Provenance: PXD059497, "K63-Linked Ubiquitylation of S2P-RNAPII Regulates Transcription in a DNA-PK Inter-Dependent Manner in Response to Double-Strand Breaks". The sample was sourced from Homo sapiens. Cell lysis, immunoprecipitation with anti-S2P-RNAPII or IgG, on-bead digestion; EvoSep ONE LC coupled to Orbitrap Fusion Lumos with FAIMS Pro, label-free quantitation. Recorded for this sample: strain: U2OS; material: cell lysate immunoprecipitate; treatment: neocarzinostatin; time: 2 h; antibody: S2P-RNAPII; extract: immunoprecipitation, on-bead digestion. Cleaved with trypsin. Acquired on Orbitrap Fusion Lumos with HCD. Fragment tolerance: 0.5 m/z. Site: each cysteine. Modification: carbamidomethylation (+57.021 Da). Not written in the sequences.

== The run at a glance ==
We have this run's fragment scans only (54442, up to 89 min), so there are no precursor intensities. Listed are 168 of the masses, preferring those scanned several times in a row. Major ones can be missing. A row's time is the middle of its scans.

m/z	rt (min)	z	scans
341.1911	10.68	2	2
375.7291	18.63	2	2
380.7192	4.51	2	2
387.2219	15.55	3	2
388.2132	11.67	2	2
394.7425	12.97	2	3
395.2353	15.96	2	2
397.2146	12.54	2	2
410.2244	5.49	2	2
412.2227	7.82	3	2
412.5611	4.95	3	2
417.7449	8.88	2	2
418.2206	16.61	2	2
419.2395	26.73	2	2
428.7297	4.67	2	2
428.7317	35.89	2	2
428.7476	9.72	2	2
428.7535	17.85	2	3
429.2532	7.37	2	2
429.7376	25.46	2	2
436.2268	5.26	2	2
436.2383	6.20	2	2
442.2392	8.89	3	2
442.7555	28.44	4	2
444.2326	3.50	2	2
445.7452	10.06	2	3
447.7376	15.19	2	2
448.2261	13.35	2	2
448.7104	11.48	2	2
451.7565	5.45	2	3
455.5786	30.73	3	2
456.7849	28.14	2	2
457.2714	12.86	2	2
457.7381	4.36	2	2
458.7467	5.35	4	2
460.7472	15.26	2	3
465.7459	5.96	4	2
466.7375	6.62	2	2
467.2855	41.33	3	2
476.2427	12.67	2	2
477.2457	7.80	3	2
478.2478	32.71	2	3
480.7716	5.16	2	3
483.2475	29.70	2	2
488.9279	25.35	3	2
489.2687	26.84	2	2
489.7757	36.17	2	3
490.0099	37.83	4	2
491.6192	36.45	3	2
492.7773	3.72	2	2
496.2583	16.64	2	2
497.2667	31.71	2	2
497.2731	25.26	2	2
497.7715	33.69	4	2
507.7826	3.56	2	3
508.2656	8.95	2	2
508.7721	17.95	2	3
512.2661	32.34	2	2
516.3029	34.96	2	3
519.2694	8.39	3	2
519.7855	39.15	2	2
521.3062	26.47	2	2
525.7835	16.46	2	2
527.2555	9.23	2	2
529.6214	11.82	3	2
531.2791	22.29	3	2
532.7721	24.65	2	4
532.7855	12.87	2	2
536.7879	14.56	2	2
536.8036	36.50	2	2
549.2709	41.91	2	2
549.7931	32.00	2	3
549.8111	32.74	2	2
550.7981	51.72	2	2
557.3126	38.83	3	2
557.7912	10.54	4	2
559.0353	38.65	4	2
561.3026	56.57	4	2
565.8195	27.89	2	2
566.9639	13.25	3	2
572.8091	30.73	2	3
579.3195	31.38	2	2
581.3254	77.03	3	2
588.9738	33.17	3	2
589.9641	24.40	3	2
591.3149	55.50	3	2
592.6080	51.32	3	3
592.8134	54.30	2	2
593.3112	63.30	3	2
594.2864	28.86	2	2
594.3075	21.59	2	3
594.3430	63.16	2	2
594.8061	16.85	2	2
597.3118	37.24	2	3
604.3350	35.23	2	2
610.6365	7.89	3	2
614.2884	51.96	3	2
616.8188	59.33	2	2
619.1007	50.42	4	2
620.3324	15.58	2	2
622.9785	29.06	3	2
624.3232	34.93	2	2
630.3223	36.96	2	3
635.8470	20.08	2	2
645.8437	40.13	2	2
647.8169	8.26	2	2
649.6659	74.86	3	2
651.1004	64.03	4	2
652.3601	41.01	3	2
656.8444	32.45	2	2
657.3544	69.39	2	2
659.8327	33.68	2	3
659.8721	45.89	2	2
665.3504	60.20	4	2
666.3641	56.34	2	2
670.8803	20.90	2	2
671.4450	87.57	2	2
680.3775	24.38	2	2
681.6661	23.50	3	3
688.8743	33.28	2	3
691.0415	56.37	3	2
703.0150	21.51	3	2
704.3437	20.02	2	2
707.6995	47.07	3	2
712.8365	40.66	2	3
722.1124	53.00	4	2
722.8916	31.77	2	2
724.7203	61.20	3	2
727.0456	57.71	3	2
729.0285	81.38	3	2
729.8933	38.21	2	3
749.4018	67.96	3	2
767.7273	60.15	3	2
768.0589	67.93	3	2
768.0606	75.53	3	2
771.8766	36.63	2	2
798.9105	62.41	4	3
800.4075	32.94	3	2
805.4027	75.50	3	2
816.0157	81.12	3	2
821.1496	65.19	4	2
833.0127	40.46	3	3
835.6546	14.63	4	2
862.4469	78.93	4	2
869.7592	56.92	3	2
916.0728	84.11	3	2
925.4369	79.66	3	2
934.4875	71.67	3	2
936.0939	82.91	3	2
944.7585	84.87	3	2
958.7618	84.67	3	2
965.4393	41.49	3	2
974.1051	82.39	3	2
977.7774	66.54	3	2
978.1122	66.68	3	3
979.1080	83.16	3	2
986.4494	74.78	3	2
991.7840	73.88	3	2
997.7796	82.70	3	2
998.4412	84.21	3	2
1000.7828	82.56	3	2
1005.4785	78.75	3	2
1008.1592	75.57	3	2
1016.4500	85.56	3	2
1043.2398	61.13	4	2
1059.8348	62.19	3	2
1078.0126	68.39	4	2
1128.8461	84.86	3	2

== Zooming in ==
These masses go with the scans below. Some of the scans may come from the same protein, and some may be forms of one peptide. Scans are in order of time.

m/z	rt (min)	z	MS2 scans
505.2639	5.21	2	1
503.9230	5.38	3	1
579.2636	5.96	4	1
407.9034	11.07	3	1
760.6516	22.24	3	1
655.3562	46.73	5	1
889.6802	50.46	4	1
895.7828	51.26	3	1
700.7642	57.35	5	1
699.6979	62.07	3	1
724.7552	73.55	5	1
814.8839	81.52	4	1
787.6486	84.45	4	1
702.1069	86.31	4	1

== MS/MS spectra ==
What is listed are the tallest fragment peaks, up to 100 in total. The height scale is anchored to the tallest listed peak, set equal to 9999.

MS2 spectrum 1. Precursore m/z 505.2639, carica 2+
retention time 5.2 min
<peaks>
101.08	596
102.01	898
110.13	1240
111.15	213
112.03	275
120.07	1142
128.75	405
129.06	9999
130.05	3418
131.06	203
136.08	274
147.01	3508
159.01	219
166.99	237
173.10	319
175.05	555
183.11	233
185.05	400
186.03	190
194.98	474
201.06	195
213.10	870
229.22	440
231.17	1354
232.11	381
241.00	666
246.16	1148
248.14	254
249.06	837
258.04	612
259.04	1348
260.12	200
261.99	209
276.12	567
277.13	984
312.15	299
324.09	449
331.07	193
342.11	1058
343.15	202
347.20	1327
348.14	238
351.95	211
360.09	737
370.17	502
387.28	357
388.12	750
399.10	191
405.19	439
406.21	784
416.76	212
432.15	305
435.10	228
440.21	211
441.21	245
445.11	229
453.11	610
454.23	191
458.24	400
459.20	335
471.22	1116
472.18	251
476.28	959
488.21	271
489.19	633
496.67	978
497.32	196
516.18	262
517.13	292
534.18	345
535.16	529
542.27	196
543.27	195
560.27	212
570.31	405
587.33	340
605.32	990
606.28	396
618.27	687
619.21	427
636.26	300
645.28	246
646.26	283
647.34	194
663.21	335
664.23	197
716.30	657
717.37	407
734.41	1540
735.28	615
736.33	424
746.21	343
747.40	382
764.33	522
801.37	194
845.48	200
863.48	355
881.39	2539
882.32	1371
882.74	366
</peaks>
Fragment ions:
147.01,y1
246.16,y2
347.20,y3
476.28,y4
605.32,y5
734.41,y6
881.39,y7
276.12,b2
405.19,b3
534.18,b4
663.21,b5
764.33,b6
129.06,y1-H2O
458.24,y4-H2O
587.33,y5-H2O
716.30,y6-H2O
258.04,b2-H2O
259.04,b2-NH3
387.28,b3-H2O
388.12,b3-NH3
516.18,b4-H2O
645.28,b5-H2O
646.26,b5-NH3
747.40,b6-NH3
845.48,b7-H2O
101.08,a1
248.14,a2
120.07,imm F
606.28,y5 isotope
735.28,y6 isotope
882.32,y7 isotope
Putative peptide: KFEEETVK, firm

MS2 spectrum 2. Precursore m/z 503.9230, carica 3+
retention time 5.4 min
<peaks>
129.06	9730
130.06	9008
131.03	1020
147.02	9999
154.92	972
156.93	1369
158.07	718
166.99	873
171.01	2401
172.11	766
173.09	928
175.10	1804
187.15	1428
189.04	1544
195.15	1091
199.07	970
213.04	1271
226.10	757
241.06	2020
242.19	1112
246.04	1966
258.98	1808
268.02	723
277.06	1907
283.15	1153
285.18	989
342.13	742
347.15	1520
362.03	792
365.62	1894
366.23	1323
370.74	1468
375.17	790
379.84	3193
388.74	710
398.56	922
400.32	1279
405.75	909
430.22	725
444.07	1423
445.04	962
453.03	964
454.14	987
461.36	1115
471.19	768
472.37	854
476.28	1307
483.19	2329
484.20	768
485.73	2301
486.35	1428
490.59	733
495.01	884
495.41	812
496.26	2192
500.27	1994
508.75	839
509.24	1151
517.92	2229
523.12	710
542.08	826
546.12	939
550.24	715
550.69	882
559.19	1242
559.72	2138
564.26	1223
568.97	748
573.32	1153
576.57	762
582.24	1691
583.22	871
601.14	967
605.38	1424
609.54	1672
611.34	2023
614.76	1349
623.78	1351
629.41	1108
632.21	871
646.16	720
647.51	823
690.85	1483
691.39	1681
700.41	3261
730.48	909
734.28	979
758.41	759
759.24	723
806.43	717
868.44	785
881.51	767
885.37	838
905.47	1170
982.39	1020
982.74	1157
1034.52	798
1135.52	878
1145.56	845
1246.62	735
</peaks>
Against scan 1, this peptide measures about 500.23 Da heavier. Recurring here: that scan's y1, y2, y3, y4, y5, y6 and y7. Moved by the same mass: that scan's b3 to 905.47 (b7 here), b4 to 1034.52 (b8 here).
Fragment ions:
147.02,y1
246.04,y2
347.15,y3
476.28,y4
605.38,y5
734.28,y6
881.51,y7
647.51,y10 2+
690.85,y11 2+
629.41,b5
905.47,b7
1034.52,b8
517.92,b8 2+
582.24,b9 2+
129.06,y1-H2O
199.07,b2-H2O
483.19,b4-H2O
611.34,b5-H2O
758.41,b6-H2O
379.84,b6-H2O 2+
1246.62,b10-H2O
189.04,a2
Putative peptide: ESQRKFEEETVK, firm

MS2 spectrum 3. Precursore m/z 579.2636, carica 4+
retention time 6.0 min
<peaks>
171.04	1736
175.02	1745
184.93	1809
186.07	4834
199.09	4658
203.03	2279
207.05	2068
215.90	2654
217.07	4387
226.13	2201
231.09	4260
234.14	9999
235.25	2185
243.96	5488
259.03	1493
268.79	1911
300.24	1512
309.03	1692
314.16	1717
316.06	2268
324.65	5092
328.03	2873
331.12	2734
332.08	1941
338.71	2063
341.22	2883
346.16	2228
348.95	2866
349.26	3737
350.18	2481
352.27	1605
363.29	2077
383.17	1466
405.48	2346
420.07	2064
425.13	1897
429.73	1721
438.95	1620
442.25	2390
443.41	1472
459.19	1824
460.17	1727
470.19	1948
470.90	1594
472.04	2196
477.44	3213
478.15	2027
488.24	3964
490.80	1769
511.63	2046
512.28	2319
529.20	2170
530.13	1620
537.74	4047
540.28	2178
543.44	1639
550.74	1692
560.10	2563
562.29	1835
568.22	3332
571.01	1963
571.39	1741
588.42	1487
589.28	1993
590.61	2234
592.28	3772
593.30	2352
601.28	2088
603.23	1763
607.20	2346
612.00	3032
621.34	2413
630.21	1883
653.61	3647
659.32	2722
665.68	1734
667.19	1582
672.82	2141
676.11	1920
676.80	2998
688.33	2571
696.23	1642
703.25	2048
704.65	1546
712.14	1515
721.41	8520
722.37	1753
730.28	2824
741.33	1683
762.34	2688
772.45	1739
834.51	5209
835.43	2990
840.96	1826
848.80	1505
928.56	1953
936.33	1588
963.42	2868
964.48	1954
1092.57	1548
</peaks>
Fragment ions:
234.14,y2
349.26,y3
477.44,y4
592.28,y5
721.41,y6
834.51,y7
963.42,y8
1092.57,y9
762.34,y13 2+
186.07,b2
314.16,b3
442.25,b4
529.20,b5
568.22,b10 2+
612.00,b11 2+
722.37,y6 isotope
835.43,y7 isotope
964.48,y8 isotope
Putative peptide: GKKQSFDDNDSEELEDKDSK, firm

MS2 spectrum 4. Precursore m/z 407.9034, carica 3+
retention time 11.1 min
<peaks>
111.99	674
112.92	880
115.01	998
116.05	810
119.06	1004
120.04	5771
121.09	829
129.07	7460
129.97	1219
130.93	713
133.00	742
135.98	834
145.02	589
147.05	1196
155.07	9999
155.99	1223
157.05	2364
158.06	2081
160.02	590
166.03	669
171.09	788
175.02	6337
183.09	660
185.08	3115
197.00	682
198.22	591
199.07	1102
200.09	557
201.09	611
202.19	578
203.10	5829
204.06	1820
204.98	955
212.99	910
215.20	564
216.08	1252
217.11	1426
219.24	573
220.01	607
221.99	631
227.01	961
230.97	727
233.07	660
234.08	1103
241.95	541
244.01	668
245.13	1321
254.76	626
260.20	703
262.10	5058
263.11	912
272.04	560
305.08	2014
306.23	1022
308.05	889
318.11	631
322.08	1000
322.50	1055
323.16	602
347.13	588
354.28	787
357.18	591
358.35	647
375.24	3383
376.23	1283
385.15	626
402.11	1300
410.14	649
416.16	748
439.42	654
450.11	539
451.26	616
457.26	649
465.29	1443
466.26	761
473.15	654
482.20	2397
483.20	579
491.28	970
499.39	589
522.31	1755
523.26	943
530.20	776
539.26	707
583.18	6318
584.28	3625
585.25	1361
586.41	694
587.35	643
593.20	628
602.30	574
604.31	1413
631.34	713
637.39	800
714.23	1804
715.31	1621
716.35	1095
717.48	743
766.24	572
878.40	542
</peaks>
Fragment ions:
175.02,y1
262.10,y2
375.24,y3
522.31,y4
878.40,y7
216.08,b2
457.26,b4
157.05,y1-H2O
245.13,y2-NH3
357.18,y3-H2O
199.07,b2-NH3
402.11,precursor-H2O 3+
120.04,imm F
Putative peptide: SKKLENFLSR, good

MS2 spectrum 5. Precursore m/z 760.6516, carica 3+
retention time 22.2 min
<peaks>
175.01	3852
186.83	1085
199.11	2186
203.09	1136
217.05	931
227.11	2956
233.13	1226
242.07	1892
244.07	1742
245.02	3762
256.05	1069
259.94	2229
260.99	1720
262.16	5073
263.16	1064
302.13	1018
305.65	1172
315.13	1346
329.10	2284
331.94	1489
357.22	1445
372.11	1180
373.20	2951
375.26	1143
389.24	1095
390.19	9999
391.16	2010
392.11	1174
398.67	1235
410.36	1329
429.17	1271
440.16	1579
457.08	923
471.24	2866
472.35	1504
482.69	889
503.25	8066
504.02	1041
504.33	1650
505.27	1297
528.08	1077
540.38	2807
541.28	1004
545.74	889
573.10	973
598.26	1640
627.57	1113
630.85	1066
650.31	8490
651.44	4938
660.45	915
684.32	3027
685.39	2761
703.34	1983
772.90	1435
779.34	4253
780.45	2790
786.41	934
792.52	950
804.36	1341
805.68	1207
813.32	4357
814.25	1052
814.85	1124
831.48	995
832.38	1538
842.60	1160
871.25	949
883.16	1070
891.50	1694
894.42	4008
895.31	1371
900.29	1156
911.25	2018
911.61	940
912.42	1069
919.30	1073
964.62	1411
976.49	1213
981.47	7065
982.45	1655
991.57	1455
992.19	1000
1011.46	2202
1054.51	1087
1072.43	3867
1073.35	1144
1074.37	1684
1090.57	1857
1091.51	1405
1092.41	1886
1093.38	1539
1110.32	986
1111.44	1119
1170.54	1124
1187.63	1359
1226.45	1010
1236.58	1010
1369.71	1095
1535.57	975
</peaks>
Fragment ions:
175.01,y1
262.16,y2
390.19,y3
503.25,y4
650.31,y5
779.34,y6
894.42,y7
981.47,y8
244.07,b2
357.22,b3
471.24,b4
911.25,b8
528.08,b10 2+
373.20,y3-NH3
227.11,b2-NH3
684.32,b7-H3PO4
813.32,b8-H3PO4
900.29,b9-H3PO4
1072.43,b11-H3PO4
329.10,a3
391.16,y3 isotope
780.45,y6 isotope
814.25,b8-H3PO4 isotope
895.31,y7 isotope
982.45,y8 isotope
1073.35,b11-H3PO4 isotope
Putative peptide: SRINSS[Phospho]GESGDESDEFLQSR, fair or SRINS[Phospho]SGESGDESDEFLQSR, speculative or SRINSSGES[Phospho]GDESDEFLQSR, speculative
Localization is not certain.

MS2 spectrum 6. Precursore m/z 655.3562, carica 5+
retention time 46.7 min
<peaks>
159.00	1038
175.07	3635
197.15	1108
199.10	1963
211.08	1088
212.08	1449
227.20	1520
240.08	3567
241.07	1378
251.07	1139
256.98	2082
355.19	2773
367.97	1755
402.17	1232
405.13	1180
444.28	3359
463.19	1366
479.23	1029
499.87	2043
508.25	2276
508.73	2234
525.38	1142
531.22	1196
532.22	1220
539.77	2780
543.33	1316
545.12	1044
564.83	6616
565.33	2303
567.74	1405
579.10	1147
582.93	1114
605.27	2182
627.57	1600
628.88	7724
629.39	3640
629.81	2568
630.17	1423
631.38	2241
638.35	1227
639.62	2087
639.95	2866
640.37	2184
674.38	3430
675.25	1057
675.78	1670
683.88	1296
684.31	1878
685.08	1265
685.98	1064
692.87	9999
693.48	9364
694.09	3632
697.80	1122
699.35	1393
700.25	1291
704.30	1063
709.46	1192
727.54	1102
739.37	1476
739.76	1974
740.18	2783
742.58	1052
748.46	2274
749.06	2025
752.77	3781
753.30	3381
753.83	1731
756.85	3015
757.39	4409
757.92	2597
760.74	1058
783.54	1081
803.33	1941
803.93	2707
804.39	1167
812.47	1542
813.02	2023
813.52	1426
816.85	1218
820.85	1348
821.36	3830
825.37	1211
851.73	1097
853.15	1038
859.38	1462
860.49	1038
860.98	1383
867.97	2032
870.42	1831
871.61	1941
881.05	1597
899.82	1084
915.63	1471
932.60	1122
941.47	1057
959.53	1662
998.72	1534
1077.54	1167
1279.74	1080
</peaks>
Fragment ions:
175.07,y1
402.17,y3
531.22,y4
444.28,y7 2+
564.83,y9 2+
628.88,y10 2+
692.87,y11 2+
756.85,y12 2+
355.19,b3
543.33,b5
674.38,b6
941.47,b9
639.95,b12 2+
752.77,b14 2+
816.85,b15 2+
881.05,b16 2+
525.38,b5-H2O
675.25,b6 isotope
Putative peptide: KLISTMPGIHLSPEQQQQQLQSLREQVR, firm

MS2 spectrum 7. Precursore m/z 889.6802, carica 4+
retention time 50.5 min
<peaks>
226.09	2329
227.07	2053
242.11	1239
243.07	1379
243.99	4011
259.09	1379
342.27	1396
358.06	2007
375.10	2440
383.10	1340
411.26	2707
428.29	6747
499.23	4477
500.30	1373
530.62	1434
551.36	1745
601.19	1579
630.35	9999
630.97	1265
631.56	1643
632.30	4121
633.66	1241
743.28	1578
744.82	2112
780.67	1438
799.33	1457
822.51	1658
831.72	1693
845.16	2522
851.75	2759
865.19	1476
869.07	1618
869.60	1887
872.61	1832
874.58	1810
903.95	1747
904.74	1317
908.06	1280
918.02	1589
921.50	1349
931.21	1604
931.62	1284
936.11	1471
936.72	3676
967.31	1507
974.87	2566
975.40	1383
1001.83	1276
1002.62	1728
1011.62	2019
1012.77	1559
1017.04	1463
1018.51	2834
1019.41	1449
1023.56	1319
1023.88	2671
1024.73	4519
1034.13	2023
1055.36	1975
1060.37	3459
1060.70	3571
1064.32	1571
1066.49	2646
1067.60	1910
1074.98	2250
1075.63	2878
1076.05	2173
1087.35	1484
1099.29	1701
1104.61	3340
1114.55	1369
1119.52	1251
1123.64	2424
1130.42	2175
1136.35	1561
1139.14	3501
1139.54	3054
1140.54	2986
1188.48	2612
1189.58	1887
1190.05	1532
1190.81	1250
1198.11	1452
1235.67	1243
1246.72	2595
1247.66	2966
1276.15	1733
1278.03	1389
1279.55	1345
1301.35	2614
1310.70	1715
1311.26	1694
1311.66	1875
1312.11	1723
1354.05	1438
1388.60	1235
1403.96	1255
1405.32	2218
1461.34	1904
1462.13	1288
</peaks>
Fragment ions: -
Putative peptide: none found

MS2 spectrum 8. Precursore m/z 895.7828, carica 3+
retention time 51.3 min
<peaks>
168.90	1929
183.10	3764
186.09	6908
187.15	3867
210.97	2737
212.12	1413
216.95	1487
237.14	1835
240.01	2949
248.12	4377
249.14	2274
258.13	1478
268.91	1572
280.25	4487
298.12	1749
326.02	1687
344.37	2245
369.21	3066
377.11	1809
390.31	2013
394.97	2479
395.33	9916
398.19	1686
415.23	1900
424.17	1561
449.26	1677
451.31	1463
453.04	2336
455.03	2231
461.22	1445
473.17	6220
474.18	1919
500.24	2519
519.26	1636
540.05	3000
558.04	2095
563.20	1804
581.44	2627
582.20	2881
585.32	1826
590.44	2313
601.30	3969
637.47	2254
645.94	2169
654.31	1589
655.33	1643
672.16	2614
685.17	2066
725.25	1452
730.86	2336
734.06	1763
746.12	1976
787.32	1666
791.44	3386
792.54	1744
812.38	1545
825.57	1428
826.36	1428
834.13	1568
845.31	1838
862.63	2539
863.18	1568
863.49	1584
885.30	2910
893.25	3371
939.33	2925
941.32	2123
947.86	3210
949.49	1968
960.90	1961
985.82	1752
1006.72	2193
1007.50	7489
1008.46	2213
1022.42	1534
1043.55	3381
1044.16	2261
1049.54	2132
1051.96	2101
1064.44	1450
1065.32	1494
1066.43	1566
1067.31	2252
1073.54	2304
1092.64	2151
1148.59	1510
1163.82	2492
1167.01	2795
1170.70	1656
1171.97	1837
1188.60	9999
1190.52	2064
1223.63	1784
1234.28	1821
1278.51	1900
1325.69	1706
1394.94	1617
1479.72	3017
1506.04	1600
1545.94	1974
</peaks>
Fragment ions:
248.12,y2
395.33,y3
581.44,y5
791.44,y7
949.49,y9
1188.60,y12
1325.69,y13
1007.50,y19 2+
473.17,b5
237.14,b5 2+
601.30,b6
947.86,b19 2+
1073.54,y11-H2O
1044.16,b21-H2O 2+
654.31,b7-H2O or y13-H2O 2+
474.18,b5 isotope
792.54,y7 isotope
Putative peptide: GTGKEQAPLEMSMHPAASAPLSVFTK, good

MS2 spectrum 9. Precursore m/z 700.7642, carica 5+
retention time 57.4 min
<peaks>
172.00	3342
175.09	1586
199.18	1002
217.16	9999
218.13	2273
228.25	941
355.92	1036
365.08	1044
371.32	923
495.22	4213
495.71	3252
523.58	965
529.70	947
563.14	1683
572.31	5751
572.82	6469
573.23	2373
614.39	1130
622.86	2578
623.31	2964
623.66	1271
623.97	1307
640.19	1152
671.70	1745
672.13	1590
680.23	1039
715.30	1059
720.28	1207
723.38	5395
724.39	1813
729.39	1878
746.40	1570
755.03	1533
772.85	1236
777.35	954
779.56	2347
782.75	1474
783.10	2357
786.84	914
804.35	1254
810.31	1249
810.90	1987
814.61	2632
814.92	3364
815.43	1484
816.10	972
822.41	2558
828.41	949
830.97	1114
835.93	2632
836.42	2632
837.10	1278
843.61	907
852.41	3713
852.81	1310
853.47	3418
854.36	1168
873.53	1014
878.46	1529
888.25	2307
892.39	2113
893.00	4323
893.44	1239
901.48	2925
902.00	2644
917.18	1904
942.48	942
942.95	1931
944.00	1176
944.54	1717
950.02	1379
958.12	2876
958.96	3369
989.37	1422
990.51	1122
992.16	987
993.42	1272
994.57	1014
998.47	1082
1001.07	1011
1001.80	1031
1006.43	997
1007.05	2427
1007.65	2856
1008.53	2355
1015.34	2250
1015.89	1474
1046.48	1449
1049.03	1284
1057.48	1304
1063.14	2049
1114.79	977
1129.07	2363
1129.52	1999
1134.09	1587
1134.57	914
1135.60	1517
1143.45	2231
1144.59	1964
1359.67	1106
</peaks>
Fragment ions:
175.09,y1
723.38,y6
852.41,y7
989.37,y8
495.22,y8 2+
1046.48,y9
1143.45,y10
572.31,y10 2+
1359.67,y12
1049.03,y19 2+
835.93,b14 2+
901.48,b15 2+
958.12,b16 2+
217.16,a2
724.39,y6 isotope
990.51,y8 isotope
1144.59,y10 isotope
Putative peptide: MIKNFDRENVRIPGMLIIDTPGHESFSNLR, firm

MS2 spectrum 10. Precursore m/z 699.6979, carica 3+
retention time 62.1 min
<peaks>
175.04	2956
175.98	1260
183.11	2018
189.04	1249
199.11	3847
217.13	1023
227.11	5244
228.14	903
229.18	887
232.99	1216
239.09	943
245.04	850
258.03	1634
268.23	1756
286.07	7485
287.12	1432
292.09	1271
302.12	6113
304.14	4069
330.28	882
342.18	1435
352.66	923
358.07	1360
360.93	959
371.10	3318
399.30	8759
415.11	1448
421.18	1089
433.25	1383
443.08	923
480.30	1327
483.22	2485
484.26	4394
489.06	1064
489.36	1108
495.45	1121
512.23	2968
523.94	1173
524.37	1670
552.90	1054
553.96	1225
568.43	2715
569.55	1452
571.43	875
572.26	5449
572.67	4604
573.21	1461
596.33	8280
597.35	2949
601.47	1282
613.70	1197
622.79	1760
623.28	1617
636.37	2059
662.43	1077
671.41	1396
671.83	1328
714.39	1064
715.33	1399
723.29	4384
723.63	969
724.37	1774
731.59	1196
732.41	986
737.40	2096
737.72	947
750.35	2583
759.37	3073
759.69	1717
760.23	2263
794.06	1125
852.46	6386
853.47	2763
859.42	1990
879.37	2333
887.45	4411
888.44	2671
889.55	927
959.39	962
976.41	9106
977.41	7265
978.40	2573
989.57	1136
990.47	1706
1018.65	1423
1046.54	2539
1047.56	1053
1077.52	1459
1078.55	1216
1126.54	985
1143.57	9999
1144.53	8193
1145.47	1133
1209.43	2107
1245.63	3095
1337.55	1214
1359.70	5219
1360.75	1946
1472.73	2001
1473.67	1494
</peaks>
Against scan 9, the neutral mass is about 1402.71 Da lighter. Recurring here: that scan's y6, y7, y8, y8 2+, y9, y10, y10 2+ and y12.
Fragment ions:
175.04,y1
489.36,y4
636.37,y5
723.29,y6
852.46,y7
989.57,y8
495.45,y8 2+
1046.54,y9
523.94,y9 2+
1143.57,y10
572.26,y10 2+
622.79,y11 2+
1359.70,y12
1472.73,y13
268.23,b3
399.30,b4
512.23,b5
1245.63,b12
731.59,b14 2+
183.11,a2
1047.56,y9 isotope
1144.53,y10 isotope
1360.75,y12 isotope
1473.67,y13 isotope
Putative peptide: IPGMLIIDTPGHESFSNLR, firm

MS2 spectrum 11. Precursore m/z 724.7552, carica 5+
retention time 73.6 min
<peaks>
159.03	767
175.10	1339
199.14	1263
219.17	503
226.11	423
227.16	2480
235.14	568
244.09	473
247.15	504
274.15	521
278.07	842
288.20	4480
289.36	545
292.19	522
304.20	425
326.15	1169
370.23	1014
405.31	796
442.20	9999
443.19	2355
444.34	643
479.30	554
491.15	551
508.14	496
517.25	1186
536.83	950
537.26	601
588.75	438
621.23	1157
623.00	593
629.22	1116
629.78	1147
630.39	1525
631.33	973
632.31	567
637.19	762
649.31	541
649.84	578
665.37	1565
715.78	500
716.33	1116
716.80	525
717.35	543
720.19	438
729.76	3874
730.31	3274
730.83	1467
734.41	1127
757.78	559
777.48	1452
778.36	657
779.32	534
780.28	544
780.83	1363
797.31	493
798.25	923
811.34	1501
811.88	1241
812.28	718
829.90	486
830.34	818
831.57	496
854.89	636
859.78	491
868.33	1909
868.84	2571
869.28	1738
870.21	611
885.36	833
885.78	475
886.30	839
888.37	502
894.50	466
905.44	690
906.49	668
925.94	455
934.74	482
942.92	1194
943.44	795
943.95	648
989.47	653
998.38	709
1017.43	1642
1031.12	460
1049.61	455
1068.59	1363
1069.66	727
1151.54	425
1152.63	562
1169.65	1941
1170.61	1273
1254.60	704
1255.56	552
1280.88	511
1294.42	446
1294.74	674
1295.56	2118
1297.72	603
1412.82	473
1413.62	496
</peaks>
Fragment ions:
175.10,y1
288.20,y2
517.25,y4
630.39,y5
777.48,y6
905.44,y7
1068.59,y8
1169.65,y9
1297.72,y10
1412.82,y11
829.90,y13 2+
894.50,y14 2+
942.92,y15 2+
629.22,y15 3+
442.20,b4
479.30,b8 2+
536.83,b9 2+
665.37,b12 2+
729.76,b13 2+
811.34,b14 2+
868.84,b15 2+
1031.12,b18 2+
1254.60,b11-H2O
443.19,b4 isotope
778.36,y6 isotope
1069.66,y8 isotope
1170.61,y9 isotope
1255.56,b11-H2O isotope
Putative peptide: VARDPRFDDLSGEYNPEVFDKTYQFLNDIR, firm

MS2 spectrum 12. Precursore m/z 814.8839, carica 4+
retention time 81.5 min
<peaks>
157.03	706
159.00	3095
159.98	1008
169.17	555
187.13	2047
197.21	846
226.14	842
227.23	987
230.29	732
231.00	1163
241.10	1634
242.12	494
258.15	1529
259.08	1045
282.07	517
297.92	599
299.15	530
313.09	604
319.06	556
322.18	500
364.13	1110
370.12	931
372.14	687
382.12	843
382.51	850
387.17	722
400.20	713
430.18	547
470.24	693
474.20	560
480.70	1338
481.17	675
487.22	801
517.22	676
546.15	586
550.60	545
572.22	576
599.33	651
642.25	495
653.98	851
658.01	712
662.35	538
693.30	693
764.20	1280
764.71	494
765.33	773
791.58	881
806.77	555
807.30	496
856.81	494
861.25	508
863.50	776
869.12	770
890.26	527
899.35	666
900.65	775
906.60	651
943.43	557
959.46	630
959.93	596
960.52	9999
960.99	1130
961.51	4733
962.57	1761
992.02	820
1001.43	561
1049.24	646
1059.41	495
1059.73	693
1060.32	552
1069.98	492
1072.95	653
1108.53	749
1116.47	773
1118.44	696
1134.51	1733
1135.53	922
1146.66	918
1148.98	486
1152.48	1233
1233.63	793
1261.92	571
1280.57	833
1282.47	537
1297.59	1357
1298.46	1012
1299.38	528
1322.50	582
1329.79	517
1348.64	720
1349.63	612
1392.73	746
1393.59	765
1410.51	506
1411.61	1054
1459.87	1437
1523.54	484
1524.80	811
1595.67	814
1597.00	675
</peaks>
Fragment ions:
322.18,y2
230.29,y3 2+
863.50,y7
960.52,y8
480.70,y8 2+
1059.73,y9
1146.66,y10
1233.63,y11
1134.51,b9
1297.59,b10
1148.98,b19 2+
1329.79,y12-H2O
241.10,b2-H2O
372.14,b3-H2O
1116.47,b9-H2O
1280.57,b10-NH3
1392.73,b11-H2O
1393.59,b11-NH3
159.00,imm W
1135.53,b9 isotope
1298.46,b10 isotope
Putative peptide: EEMTDDRAWYLIAWENSSVPVAFSHFR, firm

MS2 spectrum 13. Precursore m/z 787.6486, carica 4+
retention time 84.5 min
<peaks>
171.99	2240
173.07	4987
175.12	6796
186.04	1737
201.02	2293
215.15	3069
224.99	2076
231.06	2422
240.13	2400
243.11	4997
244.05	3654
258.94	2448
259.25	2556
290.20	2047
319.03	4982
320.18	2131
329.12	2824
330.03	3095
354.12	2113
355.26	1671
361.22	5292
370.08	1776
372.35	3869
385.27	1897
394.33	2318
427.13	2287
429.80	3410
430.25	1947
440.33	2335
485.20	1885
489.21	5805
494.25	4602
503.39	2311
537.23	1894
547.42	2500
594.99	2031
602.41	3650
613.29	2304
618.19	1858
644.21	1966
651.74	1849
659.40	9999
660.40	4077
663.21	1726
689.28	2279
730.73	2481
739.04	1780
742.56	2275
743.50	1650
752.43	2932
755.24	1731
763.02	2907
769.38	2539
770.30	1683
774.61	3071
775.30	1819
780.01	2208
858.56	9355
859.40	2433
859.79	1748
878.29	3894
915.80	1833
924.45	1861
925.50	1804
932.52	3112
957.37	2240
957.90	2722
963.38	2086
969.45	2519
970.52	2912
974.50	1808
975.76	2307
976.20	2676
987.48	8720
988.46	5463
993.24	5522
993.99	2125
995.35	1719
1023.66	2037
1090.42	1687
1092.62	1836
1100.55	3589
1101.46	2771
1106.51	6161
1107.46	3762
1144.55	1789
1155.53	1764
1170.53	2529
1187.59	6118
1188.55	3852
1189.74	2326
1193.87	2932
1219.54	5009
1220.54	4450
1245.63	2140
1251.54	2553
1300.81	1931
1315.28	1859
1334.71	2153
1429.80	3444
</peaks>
Fragment ions:
175.12,y1
290.20,y2
361.22,y3
489.21,y4
602.41,y5
659.40,y6
394.33,y7 2+
858.56,y8
429.80,y8 2+
987.48,y9
494.25,y9 2+
1100.55,y10
1187.59,y11
1300.81,y12
780.01,y14 2+
1315.28,y23 2+
878.29,b7
993.24,b8
1106.51,b9
1219.54,b10
739.04,b12 2+
924.45,b15 2+
769.38,y7-H2O
970.52,y9-NH3
240.13,b2-NH3
1429.80,y13 or b25 2+
660.40,y6 isotope
859.40,y8 isotope
988.46,y9 isotope
1101.46,y10 isotope
1107.46,b9 isotope
1188.55,y11 isotope
1220.54,b10 isotope
Putative peptide: KQDFDEDDILKELEELSLEAQGIKADR, firm

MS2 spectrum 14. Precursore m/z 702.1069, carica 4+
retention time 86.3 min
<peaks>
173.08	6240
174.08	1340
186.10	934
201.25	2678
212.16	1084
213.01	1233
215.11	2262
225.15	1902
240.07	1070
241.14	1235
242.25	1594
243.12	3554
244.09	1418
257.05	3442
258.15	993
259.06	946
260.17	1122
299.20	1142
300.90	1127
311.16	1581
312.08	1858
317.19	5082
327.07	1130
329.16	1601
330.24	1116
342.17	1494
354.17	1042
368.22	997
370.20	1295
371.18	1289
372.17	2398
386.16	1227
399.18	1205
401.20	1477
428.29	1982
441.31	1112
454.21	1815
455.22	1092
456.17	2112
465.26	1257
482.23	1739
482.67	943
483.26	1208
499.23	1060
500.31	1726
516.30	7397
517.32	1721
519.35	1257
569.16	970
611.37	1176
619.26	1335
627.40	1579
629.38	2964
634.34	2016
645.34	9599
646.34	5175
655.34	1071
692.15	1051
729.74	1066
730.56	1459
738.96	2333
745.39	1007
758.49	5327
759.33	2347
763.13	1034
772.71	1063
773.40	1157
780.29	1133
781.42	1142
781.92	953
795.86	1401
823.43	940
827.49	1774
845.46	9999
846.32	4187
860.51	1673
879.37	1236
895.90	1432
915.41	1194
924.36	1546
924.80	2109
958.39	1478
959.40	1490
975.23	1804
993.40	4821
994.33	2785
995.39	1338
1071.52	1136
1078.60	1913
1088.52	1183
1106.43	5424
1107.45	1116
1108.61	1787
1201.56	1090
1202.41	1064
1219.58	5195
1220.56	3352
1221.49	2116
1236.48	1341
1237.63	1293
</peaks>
Against scan 13, the neutral mass is about 342.17 Da lighter. The peaks in common include that scan's b8, b9, b10, b12 2+ and b15 2+. Moved by the same mass: scan 13's y5 to 260.17 (y2 here), y6 to 317.19 (y3 here), y8 to 516.30 (y5 here), y9 to 645.34 (y6 here), y10 to 758.49 (y7 here).
Fragment ions:
260.17,y2
317.19,y3
516.30,y5
645.34,y6
758.49,y7
845.46,y8
257.05,b2
372.17,b3
634.34,b5
993.40,b8
1106.43,b9
1219.58,b10
738.96,b12 2+
924.36,b15 2+
243.12,y2-NH3
299.20,y3-H2O
499.23,y5-NH3
827.49,y8-H2O
240.07,b2-NH3
354.17,b3-H2O
1201.56,b10-H2O
517.32,y5 isotope
646.34,y6 isotope
759.33,y7 isotope
846.32,y8 isotope
994.33,b8 isotope
1107.45,b9 isotope
1220.56,b10 isotope
Putative peptide: KQDFDEDDILKELEELSLEAQGIK, firm

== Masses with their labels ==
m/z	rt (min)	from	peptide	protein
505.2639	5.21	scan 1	KFEEETVK	EIF5B
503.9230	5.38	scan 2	ESQRKFEEETVK	EIF5B
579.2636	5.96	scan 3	GKKQSFDDNDSEELEDKDSK	EIF5B
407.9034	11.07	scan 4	SKKLENFLSR	RRP36
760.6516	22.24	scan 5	SRINSS[Phospho]GESGDESDEFLQSR (site uncertain)	EIF5B
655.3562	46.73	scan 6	KLISTMPGIHLSPEQQQQQLQSLREQVR	MED9
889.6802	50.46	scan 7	unlabelled	-
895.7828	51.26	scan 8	GTGKEQAPLEMSMHPAASAPLSVFTK	TAF2
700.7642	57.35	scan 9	MIKNFDRENVRIPGMLIIDTPGHESFSNLR	EIF5B
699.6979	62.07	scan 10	IPGMLIIDTPGHESFSNLR	EIF5B
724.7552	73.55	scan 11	VARDPRFDDLSGEYNPEVFDKTYQFLNDIR	RRP36
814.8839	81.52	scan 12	EEMTDDRAWYLIAWENSSVPVAFSHFR	NAA40
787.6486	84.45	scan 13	KQDFDEDDILKELEELSLEAQGIKADR	EIF5B
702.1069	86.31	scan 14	KQDFDEDDILKELEELSLEAQGIK	EIF5B

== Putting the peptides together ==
- Scans 1, 2, 3, 5, 9, 10, 13 and 14: 8 peptides of Eukaryotic translation initiation factor 5B (EIF5B, O60841). These scans cover residues 50-76, 103-122, 178-197, 271-282 and 684-713 of its 1220 residues.
- Scans 4 and 11: 2 peptides of Ribosomal RNA processing protein 36 homolog (RRP36, Q96EU6). These scans cover residues 116-145 and 232-241 of its 259 residues.